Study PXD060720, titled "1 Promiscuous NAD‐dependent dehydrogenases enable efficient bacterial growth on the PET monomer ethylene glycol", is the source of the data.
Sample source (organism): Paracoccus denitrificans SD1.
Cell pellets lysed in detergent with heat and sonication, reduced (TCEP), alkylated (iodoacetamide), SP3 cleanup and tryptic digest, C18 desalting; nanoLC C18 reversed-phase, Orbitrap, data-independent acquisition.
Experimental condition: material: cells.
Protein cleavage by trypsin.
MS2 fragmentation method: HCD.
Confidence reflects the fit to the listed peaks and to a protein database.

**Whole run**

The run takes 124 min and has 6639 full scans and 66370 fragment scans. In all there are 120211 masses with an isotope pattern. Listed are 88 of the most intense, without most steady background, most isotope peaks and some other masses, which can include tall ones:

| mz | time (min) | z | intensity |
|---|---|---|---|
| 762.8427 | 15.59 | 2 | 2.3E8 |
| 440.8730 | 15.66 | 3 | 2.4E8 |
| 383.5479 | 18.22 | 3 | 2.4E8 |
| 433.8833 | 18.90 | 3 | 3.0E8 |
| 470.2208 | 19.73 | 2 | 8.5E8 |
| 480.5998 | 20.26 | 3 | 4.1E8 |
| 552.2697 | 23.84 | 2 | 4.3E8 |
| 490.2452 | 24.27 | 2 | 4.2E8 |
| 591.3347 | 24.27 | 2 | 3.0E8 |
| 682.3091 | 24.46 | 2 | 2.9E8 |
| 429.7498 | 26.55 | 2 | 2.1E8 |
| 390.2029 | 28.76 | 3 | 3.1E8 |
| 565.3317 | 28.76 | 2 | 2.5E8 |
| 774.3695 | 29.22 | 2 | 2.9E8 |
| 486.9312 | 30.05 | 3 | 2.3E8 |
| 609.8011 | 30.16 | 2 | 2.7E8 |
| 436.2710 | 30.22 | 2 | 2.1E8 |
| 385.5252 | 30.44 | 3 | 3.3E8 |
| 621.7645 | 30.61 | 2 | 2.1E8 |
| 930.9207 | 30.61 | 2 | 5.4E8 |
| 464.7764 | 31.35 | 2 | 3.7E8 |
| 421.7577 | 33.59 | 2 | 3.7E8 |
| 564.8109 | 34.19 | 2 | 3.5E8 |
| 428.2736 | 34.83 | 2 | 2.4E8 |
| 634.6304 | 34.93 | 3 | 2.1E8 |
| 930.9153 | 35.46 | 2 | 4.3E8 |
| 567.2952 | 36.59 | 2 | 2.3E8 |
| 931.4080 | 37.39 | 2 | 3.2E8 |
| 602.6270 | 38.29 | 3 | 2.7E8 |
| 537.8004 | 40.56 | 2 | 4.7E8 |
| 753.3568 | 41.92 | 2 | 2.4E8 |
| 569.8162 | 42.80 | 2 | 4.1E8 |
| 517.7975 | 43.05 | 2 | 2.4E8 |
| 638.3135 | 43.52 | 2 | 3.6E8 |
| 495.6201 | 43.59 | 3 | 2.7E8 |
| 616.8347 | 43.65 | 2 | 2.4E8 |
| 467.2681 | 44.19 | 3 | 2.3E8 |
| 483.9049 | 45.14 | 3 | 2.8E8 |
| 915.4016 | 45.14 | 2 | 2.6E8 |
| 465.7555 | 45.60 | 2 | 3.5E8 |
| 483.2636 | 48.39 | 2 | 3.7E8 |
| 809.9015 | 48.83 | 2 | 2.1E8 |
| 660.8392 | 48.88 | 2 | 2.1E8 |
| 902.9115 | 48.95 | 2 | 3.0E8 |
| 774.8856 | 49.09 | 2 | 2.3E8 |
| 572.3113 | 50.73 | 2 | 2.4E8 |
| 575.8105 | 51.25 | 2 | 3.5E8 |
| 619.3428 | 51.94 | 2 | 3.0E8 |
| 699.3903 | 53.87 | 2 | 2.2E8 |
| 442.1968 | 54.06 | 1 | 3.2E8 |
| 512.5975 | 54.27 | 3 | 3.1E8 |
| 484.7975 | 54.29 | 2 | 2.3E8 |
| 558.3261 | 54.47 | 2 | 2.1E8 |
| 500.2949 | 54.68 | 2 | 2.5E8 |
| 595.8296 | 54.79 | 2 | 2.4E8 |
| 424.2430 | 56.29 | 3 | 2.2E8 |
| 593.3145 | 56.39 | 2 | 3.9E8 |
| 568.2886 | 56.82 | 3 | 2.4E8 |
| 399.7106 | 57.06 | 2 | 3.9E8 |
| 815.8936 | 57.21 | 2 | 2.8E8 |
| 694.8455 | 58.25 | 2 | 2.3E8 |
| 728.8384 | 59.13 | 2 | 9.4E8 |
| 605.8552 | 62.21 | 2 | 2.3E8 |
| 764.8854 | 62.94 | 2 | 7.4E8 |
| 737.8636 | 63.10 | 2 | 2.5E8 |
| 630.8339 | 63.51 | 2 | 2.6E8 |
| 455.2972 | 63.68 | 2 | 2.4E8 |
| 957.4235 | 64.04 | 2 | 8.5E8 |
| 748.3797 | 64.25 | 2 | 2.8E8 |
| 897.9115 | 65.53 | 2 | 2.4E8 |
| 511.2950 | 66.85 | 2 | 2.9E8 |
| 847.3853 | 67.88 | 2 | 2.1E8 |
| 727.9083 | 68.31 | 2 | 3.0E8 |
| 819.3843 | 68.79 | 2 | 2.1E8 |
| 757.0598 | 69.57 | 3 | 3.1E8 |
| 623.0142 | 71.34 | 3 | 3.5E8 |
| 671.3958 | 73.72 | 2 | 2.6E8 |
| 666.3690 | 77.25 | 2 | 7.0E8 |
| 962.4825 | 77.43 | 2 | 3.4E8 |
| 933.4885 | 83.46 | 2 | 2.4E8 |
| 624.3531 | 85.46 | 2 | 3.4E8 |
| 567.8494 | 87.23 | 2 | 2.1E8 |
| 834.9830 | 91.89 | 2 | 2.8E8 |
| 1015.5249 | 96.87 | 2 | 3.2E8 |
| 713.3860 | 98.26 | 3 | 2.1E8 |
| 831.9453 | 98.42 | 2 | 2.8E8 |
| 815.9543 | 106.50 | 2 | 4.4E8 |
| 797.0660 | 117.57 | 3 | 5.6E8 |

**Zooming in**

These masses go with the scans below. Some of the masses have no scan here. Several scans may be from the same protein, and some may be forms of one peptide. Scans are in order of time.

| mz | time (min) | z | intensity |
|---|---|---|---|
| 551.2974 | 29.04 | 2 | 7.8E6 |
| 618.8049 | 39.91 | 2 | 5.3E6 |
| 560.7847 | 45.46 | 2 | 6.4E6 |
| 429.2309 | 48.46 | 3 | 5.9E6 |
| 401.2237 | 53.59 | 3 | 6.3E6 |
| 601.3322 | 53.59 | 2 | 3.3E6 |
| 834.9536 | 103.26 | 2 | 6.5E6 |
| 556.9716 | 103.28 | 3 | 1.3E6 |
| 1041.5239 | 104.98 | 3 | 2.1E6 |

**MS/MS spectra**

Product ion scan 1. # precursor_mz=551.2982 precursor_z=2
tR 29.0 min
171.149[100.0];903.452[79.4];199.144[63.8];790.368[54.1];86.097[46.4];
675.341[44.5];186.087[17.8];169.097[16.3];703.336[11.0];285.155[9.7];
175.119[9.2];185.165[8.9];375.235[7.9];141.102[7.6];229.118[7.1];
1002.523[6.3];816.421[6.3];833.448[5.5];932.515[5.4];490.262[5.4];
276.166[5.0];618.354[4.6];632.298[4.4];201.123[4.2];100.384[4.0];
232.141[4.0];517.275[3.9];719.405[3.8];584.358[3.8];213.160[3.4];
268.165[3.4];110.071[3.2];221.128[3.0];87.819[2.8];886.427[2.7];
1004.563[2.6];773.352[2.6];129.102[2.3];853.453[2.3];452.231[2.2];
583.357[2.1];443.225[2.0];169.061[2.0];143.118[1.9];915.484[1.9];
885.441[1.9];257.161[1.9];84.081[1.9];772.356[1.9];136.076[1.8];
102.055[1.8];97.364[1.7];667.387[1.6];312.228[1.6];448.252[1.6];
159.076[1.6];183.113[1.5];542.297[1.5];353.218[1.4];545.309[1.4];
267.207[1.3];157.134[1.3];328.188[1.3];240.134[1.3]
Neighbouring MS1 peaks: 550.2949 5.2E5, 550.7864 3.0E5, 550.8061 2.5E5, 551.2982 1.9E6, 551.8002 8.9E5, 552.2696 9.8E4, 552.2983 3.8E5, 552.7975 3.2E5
ID: VVIDGQDVTR
How sure: firm
From: ABC transporter related protein (Pden_0832, A1B0A0)
Ions assigned:
- 175.119: y1
- 276.166: y2
- 375.235: y3
- 490.262: y4
- 675.341: y6
- 790.368: y7
- 903.452: y8
- 452.231: y8(2+)
- 1002.523: y9
- 199.144: b2
- 312.228: b3
- 772.356: y7-H2O
- 885.441: y8-H2O
- 886.427: y8-NH3
- 443.225: y8-H2O(2+)
- 171.149: a2
- 542.297: precursor-H2O(2+)
- 183.113: internal VT-H2O
- 185.165: internal VI-CO
- 186.087: internal GQ
- 201.123: internal VT
- 213.160: internal VI
- 229.118: internal ID
- 328.188: internal VID
- 86.097: imm L/I

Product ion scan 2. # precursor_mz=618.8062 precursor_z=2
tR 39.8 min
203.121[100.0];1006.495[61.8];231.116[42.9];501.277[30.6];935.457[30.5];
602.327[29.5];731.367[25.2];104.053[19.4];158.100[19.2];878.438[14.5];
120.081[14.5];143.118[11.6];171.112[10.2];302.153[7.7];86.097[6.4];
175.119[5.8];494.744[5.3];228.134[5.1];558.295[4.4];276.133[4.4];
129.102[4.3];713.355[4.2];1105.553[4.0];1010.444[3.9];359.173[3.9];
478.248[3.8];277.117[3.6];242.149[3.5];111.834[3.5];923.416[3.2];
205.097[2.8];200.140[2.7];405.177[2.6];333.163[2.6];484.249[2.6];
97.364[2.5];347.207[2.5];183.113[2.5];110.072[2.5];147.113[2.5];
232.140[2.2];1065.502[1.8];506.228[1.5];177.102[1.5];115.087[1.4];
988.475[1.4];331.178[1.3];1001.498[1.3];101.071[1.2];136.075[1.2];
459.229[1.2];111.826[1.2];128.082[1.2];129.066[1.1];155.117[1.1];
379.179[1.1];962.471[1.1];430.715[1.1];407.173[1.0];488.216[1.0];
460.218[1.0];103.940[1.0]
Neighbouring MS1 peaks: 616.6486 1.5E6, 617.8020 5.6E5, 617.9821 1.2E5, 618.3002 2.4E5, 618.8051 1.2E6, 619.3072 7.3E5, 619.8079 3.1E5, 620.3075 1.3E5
ID: MVAGFETPTAGR
How sure: firm
From: ABC transporter related protein (Pden_0832, A1B0A0)
Ions assigned:
- 175.119: y1
- 232.140: y2
- 501.277: y5
- 602.327: y6
- 731.367: y7
- 878.438: y8
- 935.457: y9
- 1006.495: y10
- 1105.553: y11
- 231.116: b2
- 302.153: b3
- 359.173: b4
- 484.249: y5-NH3
- 713.355: y7-H2O
- 430.715: y8-H2O(2+)
- 459.229: y9-H2O(2+)
- 988.475: y10-H2O
- 494.744: y10-H2O(2+)
- 203.121: a2
- 331.178: a4
- 101.071: internal AG-CO
- 129.066: internal AG
- 143.118: internal VA-CO
- 171.112: internal VA
- 177.102: internal GF-CO
- 205.097: internal GF
- 228.134: internal VAG
- 276.133: internal AGF
- 277.117: internal FE
- 405.177: internal AGFE
- 104.053: imm M
- 120.081: imm F

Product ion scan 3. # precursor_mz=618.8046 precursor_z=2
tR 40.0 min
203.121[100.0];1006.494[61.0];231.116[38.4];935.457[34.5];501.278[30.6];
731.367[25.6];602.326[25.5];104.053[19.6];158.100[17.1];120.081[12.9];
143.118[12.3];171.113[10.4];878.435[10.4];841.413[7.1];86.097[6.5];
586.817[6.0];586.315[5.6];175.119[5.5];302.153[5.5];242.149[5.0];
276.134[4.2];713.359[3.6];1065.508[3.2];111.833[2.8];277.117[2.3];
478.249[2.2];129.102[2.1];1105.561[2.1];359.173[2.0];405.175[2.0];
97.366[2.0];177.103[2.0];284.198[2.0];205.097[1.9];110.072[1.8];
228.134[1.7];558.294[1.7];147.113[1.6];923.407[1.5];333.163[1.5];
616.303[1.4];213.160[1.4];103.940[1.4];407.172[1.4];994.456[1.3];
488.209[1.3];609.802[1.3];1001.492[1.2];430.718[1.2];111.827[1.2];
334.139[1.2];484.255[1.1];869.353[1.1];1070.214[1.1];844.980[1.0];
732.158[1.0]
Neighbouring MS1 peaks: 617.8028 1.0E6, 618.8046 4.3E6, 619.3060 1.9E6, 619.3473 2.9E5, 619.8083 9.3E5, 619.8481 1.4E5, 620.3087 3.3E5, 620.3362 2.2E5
Same precursor as scan 2 and at about the same time. Shared peaks include scan 2's y1, y5, y6, y7, y8, y9, y10 and y11.
ID: MVAGFETPTAGR
How sure: firm
From: ABC transporter related protein (Pden_0832, A1B0A0)
Ions assigned:
- 175.119: y1
- 501.278: y5
- 602.326: y6
- 731.367: y7
- 878.435: y8
- 935.457: y9
- 1006.494: y10
- 1105.561: y11
- 231.116: b2
- 302.153: b3
- 359.173: b4
- 484.255: y5-NH3
- 713.359: y7-H2O
- 430.718: y8-H2O(2+)
- 203.121: a2
- 609.802: precursor-H2O(2+)
- 143.118: internal VA-CO
- 171.113: internal VA
- 177.103: internal GF-CO
- 205.097: internal GF
- 228.134: internal VAG
- 276.134: internal AGF
- 277.117: internal FE
- 334.139: internal GFE
- 405.175: internal AGFE
- 104.053: imm M
- 120.081: imm F

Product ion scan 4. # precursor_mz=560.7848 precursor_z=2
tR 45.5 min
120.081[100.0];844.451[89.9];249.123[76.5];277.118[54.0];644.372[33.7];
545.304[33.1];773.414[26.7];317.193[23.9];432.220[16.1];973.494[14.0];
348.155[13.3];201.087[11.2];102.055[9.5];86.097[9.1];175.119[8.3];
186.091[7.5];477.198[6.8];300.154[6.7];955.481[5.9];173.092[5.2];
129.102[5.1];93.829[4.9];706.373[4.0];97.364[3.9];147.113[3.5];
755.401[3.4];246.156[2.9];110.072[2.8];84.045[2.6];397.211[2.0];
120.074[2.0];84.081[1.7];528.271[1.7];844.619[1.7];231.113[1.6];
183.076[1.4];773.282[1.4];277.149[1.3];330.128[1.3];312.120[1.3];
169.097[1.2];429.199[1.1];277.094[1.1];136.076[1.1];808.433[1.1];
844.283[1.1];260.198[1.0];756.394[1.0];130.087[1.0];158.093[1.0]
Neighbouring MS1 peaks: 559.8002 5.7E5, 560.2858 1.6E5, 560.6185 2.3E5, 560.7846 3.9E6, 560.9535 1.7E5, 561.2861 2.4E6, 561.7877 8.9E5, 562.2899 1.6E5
ID: FEAEVLDAAR
How sure: firm
From: ABC transporter related protein (Pden_0832, A1B0A0)
Ions assigned:
- 175.119: y1
- 246.156: y2
- 317.193: y3
- 432.220: y4
- 545.304: y5
- 644.372: y6
- 773.414: y7
- 844.451: y8
- 973.494: y9
- 277.118: b2
- 348.155: b3
- 477.198: b4
- 158.093: y1-NH3
- 755.401: y7-H2O
- 756.394: y7-NH3
- 955.481: y9-H2O
- 249.123: a2
- 173.092: internal EA-CO
- 183.076: internal EA-H2O
- 201.087: internal EA
- 300.154: internal AEV
- 312.120: internal EAE-H2O
- 330.128: internal EAE
- 429.199: internal EAEV
- 84.045: imm E-H2O
- 86.097: imm L/I
- 102.055: imm E
- 120.081: imm F

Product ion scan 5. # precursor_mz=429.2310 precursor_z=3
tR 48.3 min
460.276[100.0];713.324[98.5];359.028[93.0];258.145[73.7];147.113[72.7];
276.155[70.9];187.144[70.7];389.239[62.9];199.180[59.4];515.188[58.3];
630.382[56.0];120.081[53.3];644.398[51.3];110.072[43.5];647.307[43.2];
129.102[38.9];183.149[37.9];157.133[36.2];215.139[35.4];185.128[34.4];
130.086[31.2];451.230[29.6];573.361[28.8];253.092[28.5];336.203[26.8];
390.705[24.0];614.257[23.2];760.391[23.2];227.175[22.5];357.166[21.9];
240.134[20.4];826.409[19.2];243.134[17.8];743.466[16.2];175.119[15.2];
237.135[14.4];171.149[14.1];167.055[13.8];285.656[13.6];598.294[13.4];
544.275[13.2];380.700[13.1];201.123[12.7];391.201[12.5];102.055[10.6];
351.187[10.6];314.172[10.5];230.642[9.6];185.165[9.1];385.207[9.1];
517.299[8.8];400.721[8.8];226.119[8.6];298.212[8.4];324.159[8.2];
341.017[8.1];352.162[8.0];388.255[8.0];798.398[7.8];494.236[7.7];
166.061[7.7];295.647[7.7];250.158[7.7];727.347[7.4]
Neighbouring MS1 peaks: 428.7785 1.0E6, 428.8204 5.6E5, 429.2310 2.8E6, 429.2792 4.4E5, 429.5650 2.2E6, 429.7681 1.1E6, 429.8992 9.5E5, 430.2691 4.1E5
ID: VVHDFDLAIEK
How sure: firm
From: ABC transporter related protein (Pden_0832, A1B0A0)
Ions assigned:
- 147.113: y1
- 276.155: y2
- 389.239: y3
- 460.276: y4
- 230.642: y4(2+)
- 573.361: y5
- 544.275: y9(2+)
- 336.203: b3
- 451.230: b4
- 226.119: b4(2+)
- 598.294: b5
- 713.324: b6
- 357.166: b6(2+)
- 826.409: b7
- 129.102: y1-H2O
- 130.086: y1-NH3
- 258.145: y2-H2O
- 171.149: a2
- 157.133: internal LA-CO
- 185.128: internal LA
- 215.139: internal IE-CO
- 237.135: internal VH
- 243.134: internal IE
- 253.092: internal HD
- 298.212: internal LAI
- 314.172: internal AIE
- 352.162: internal VHD
- 515.188: internal HDFD
- 102.055: imm E
- 110.072: imm H
- 120.081: imm F

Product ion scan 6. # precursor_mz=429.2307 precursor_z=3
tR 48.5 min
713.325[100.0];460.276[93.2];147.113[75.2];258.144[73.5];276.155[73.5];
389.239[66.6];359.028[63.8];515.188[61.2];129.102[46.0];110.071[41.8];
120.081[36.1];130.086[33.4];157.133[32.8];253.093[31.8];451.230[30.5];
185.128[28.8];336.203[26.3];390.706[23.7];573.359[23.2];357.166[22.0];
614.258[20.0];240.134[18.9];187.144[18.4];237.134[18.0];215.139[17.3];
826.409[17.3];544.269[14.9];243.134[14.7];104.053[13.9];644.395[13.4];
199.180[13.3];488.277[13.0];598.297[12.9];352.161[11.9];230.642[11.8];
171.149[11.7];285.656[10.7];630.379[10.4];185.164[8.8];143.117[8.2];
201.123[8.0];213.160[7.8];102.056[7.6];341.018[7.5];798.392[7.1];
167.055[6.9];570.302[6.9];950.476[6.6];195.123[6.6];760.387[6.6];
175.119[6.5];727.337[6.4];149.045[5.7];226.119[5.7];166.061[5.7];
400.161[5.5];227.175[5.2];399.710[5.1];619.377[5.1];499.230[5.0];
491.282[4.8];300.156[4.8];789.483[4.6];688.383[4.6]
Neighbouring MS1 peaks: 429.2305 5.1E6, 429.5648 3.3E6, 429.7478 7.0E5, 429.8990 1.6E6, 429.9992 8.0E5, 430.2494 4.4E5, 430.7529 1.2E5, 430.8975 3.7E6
The same precursor as scan 5 and at about the same time. Shared peaks include that scan's b7, y1, y2, y3, y4, y4(2+), y5 and y9(2+).
ID: VVHDFDLAIEK
How sure: firm
From: ABC transporter related protein (Pden_0832, A1B0A0)
Ions assigned:
- 147.113: y1
- 276.155: y2
- 389.239: y3
- 195.123: y3(2+)
- 460.276: y4
- 230.642: y4(2+)
- 573.359: y5
- 688.383: y6
- 950.476: y8
- 544.269: y9(2+)
- 336.203: b3
- 451.230: b4
- 226.119: b4(2+)
- 598.297: b5
- 713.325: b6
- 357.166: b6(2+)
- 826.409: b7
- 129.102: y1-H2O
- 130.086: y1-NH3
- 258.144: y2-H2O
- 171.149: a2
- 570.302: a5
- 157.133: internal LA-CO
- 185.128: internal LA
- 215.139: internal IE-CO
- 237.134: internal VH
- 243.134: internal IE
- 253.093: internal HD
- 300.156: internal DLA
- 352.161: internal VHD
- 400.161: internal HDF
- 499.230: internal VHDF
- 515.188: internal HDFD
- 102.056: imm E
- 110.071: imm H
- 120.081: imm F

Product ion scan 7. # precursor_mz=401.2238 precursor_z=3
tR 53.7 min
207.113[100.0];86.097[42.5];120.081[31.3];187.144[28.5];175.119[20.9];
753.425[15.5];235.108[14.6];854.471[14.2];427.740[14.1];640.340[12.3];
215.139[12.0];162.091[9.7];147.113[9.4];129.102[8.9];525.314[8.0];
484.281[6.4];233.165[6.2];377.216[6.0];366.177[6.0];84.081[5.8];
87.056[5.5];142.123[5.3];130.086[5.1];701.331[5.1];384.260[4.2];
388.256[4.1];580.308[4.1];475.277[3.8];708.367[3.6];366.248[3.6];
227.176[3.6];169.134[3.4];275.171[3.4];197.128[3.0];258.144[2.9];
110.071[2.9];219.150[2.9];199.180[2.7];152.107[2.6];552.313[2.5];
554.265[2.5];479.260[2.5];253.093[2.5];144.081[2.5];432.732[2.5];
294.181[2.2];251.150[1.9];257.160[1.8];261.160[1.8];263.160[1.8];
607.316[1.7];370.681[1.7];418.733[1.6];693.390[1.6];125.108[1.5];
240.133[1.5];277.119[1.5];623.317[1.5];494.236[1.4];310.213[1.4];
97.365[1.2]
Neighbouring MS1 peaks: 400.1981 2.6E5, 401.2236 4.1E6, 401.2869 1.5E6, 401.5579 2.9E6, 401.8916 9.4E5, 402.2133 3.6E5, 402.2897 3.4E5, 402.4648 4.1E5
ID: SFLTLDHLQK
How sure: firm
From: ABC transporter related protein (Pden_0832, A1B0A0)
Ions assigned:
- 147.113: y1
- 275.171: y2
- 388.256: y3
- 525.314: y4
- 263.160: y4(2+)
- 640.340: y5
- 753.425: y6
- 377.216: y6(2+)
- 854.471: y7
- 427.740: y7(2+)
- 484.281: y8(2+)
- 235.108: b2
- 129.102: y1-H2O
- 130.086: y1-NH3
- 257.160: y2-H2O
- 258.144: y2-NH3
- 623.317: y5-NH3
- 418.733: y7-H2O(2+)
- 475.277: y8-H2O(2+)
- 207.113: a2
- 187.144: internal LT-CO
- 197.128: internal LT-H2O
- 215.139: internal LT
- 233.165: internal FL-CO
- 251.150: internal HL
- 253.093: internal DH
- 261.160: internal FL
- 366.177: internal LDH
- 479.260: internal LDHL
- 494.236: internal DHLQ
- 84.081: imm K-NH3
- 86.097: imm L/I
- 110.071: imm H
- 120.081: imm F

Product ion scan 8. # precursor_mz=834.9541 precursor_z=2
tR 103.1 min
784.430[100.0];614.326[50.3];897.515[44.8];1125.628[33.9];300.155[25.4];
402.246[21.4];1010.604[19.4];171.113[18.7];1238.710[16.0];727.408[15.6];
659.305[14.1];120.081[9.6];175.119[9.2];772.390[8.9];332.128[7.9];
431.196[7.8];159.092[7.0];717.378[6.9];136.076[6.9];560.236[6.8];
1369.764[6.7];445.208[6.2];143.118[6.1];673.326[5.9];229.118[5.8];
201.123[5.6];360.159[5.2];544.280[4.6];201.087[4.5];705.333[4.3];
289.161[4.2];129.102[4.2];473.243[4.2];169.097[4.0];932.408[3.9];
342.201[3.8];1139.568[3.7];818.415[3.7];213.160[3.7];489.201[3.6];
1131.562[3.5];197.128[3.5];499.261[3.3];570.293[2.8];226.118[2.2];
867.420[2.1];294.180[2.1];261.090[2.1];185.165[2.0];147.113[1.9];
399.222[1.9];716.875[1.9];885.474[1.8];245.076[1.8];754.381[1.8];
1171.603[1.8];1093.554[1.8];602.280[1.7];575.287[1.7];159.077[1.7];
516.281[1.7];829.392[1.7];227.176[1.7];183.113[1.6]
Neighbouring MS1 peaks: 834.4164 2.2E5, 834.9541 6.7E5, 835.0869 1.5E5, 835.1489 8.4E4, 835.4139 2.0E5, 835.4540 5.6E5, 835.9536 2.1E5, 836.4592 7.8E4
ID: VAEMLDLIGLPDLGGR
How sure: firm
From: ABC transporter related protein (Pden_0832, A1B0A0)
Ions assigned:
- 175.119: y1
- 289.161: y3
- 402.246: y4
- 614.326: y6
- 727.408: y7
- 784.430: y8
- 897.515: y9
- 1010.604: y10
- 1125.628: y11
- 1238.710: y12
- 171.113: b2
- 300.155: b3
- 431.196: b4
- 544.280: b5
- 659.305: b6
- 772.390: b7
- 885.474: b8
- 499.261: y5-H2O
- 754.381: b7-H2O
- 143.118: a2
- 201.087: internal AE
- 201.123: internal LD-CO
- 227.176: internal LI
- 229.118: internal LD
- 261.090: internal EM
- 332.128: internal AEM
- 342.201: internal LDL
- 360.159: internal MLD
- 399.222: internal DLIG
- 445.208: internal AEML
- 473.243: internal MLDL
- 489.201: internal EMLD

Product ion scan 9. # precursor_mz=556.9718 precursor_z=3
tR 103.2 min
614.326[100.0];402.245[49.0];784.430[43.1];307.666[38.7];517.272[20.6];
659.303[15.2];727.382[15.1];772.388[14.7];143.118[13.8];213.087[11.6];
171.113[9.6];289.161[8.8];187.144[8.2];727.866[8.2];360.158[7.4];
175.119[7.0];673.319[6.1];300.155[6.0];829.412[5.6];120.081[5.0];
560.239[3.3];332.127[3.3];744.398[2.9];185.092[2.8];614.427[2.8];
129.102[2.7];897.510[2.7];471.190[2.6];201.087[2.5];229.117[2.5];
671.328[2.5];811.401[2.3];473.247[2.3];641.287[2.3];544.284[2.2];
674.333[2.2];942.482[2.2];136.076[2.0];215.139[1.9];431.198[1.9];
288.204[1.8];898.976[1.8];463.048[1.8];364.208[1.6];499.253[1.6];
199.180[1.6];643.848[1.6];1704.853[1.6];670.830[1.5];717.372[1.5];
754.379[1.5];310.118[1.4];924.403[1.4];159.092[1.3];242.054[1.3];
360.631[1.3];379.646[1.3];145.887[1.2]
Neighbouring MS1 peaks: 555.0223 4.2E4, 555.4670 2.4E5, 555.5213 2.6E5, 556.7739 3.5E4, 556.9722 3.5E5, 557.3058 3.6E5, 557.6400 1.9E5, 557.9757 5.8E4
The same neutral mass as scan 8, in a different charge state and at about the same time. The peaks in common include that scan's b6, b7, y1, y3, y4, y6, y8 and y9.
ID: VAEMLDLIGLPDLGGR
How sure: firm
From: ABC transporter related protein (Pden_0832, A1B0A0)
Ions assigned:
- 175.119: y1
- 289.161: y3
- 402.245: y4
- 517.272: y5
- 614.326: y6
- 307.666: y6(2+)
- 364.208: y7(2+)
- 784.430: y8
- 897.510: y9
- 171.113: b2
- 300.155: b3
- 431.198: b4
- 544.284: b5
- 659.303: b6
- 772.388: b7
- 754.379: b7-H2O
- 143.118: a2
- 744.398: a7
- 185.092: internal PD-CO
- 201.087: internal AE
- 213.087: internal PD
- 229.117: internal LD
- 332.127: internal AEM
- 360.158: internal MLD

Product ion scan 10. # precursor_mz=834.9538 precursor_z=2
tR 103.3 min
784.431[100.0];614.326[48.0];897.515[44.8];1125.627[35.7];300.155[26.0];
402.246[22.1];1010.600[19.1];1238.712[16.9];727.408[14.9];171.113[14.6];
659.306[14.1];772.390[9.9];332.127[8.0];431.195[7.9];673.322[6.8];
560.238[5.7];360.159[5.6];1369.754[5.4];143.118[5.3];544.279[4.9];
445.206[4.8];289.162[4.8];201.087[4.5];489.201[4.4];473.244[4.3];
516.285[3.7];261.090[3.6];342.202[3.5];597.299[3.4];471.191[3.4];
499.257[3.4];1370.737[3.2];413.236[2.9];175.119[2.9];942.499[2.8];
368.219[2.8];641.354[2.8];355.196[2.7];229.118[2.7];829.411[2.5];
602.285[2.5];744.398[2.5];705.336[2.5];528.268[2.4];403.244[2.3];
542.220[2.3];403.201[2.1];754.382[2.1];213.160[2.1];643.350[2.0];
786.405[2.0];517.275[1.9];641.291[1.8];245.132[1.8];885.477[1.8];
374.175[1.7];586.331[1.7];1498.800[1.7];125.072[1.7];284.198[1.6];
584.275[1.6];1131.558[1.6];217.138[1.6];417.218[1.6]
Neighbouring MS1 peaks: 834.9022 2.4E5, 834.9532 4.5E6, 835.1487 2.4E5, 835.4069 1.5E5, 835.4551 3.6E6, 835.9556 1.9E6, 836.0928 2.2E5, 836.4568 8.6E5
The same neutral mass as scan 9, at another charge and at about the same time. Recurring here: that scan's b7, y1, y3, y4, y5, y6, y8 and y9.
ID: VAEMLDLIGLPDLGGR
How sure: firm
From: ABC transporter related protein (Pden_0832, A1B0A0)
Ions assigned:
- 175.119: y1
- 289.162: y3
- 402.246: y4
- 517.275: y5
- 614.326: y6
- 727.408: y7
- 784.431: y8
- 897.515: y9
- 1010.600: y10
- 1125.627: y11
- 1238.712: y12
- 1369.754: y13
- 1498.800: y14
- 171.113: b2
- 300.155: b3
- 431.195: b4
- 544.279: b5
- 659.306: b6
- 772.390: b7
- 885.477: b8
- 942.499: b9
- 499.257: y5-H2O
- 597.299: y6-NH3
- 641.291: b6-H2O
- 754.382: b7-H2O
- 143.118: a2
- 403.201: a4
- 516.285: a5
- 744.398: a7
- 201.087: internal AE
- 217.138: internal ML-CO
- 229.118: internal LD
- 245.132: internal ML
- 261.090: internal EM
- 284.198: internal LIG
- 332.127: internal AEM
- 342.202: internal LDL
- 360.159: internal MLD
- 374.175: internal EML
- 473.244: internal MLDL
- 489.201: internal EMLD

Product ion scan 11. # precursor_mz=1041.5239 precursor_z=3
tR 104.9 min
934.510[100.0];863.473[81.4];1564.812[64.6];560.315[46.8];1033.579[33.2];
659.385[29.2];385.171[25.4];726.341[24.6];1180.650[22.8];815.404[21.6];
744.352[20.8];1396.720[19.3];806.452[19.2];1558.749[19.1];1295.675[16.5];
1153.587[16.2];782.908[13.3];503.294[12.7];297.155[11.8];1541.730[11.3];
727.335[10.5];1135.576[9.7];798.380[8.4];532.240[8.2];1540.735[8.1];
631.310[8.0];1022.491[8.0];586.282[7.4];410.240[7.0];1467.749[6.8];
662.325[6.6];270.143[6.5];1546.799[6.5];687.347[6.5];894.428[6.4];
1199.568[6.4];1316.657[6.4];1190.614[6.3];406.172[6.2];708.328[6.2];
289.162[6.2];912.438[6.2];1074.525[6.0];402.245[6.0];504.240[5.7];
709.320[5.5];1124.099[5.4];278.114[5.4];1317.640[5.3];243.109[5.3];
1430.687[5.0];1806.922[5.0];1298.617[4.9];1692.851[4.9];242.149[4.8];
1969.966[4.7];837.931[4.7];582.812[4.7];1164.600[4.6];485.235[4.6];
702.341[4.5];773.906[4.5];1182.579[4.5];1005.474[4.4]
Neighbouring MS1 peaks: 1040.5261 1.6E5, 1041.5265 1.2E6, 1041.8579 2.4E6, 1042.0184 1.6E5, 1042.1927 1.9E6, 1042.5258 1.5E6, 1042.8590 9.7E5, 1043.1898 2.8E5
ID: GIADQTGTPAQIYNQPATDFVAGFVGTLNR
How sure: firm
From: ABC transporter related protein (Pden_0832, A1B0A0)
Ions assigned:
- 289.162: y2
- 402.245: y3
- 503.294: y4
- 560.315: y5
- 659.385: y6
- 806.452: y7
- 863.473: y8
- 934.510: y9
- 1033.579: y10
- 1180.650: y11
- 1295.675: y12
- 1396.720: y13
- 1467.749: y14
- 1564.812: y15
- 782.908: y15(2+)
- 1806.922: y17
- 1969.966: y18
- 242.149: b3
- 485.235: b5
- 586.282: b6
- 744.352: b8
- 912.438: b10
- 1153.587: b12
- 1316.657: b13
- 1430.687: b14
- 1558.749: b15
- 1546.799: y15-H2O
- 773.906: y15-H2O(2+)
- 837.931: y16-H2O(2+)
- 726.341: b8-H2O
- 894.428: b10-H2O
- 1022.491: b11-H2O
- 1135.576: b12-H2O
- 1540.735: b15-H2O
- 1541.730: b15-NH3
- 243.109: internal NQ
- 270.143: internal TPA
- 278.114: internal YN
- 297.155: internal PAQ
- 385.171: internal PATD
- 406.172: internal YNQ
- 410.240: internal PAQI
- 532.240: internal PATDF
- 631.310: internal PATDFV
- 687.347: internal PAQIYN

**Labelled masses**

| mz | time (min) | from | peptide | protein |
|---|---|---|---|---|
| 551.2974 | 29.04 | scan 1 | VVIDGQDVTR | ABC transporter related protein (A1B0A0) |
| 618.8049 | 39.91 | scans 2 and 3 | MVAGFETPTAGR | ABC transporter related protein (A1B0A0) |
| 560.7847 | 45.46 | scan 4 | FEAEVLDAAR | ABC transporter related protein (A1B0A0) |
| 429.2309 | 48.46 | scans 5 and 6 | VVHDFDLAIEK | ABC transporter related protein (A1B0A0) |
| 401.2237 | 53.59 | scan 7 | SFLTLDHLQK | ABC transporter related protein (A1B0A0) |
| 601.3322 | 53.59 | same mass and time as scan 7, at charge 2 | SFLTLDHLQK | ABC transporter related protein (A1B0A0) |
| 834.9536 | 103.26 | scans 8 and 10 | VAEMLDLIGLPDLGGR | ABC transporter related protein (A1B0A0) |
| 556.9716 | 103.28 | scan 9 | VAEMLDLIGLPDLGGR | ABC transporter related protein (A1B0A0) |
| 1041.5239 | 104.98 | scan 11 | GIADQTGTPAQIYNQPATDFVAGFVGTLNR | ABC transporter related protein (A1B0A0) |

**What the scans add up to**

- Scans 1, 2, 3, 4, 5, 6, 7, 8, 9, 10 and 11: 7 peptides of ABC transporter related protein (Pden_0832, A1B0A0). These scans cover residues 2-11, 18-28, 48-69, 114-129 and 210-249 of its 344 residues.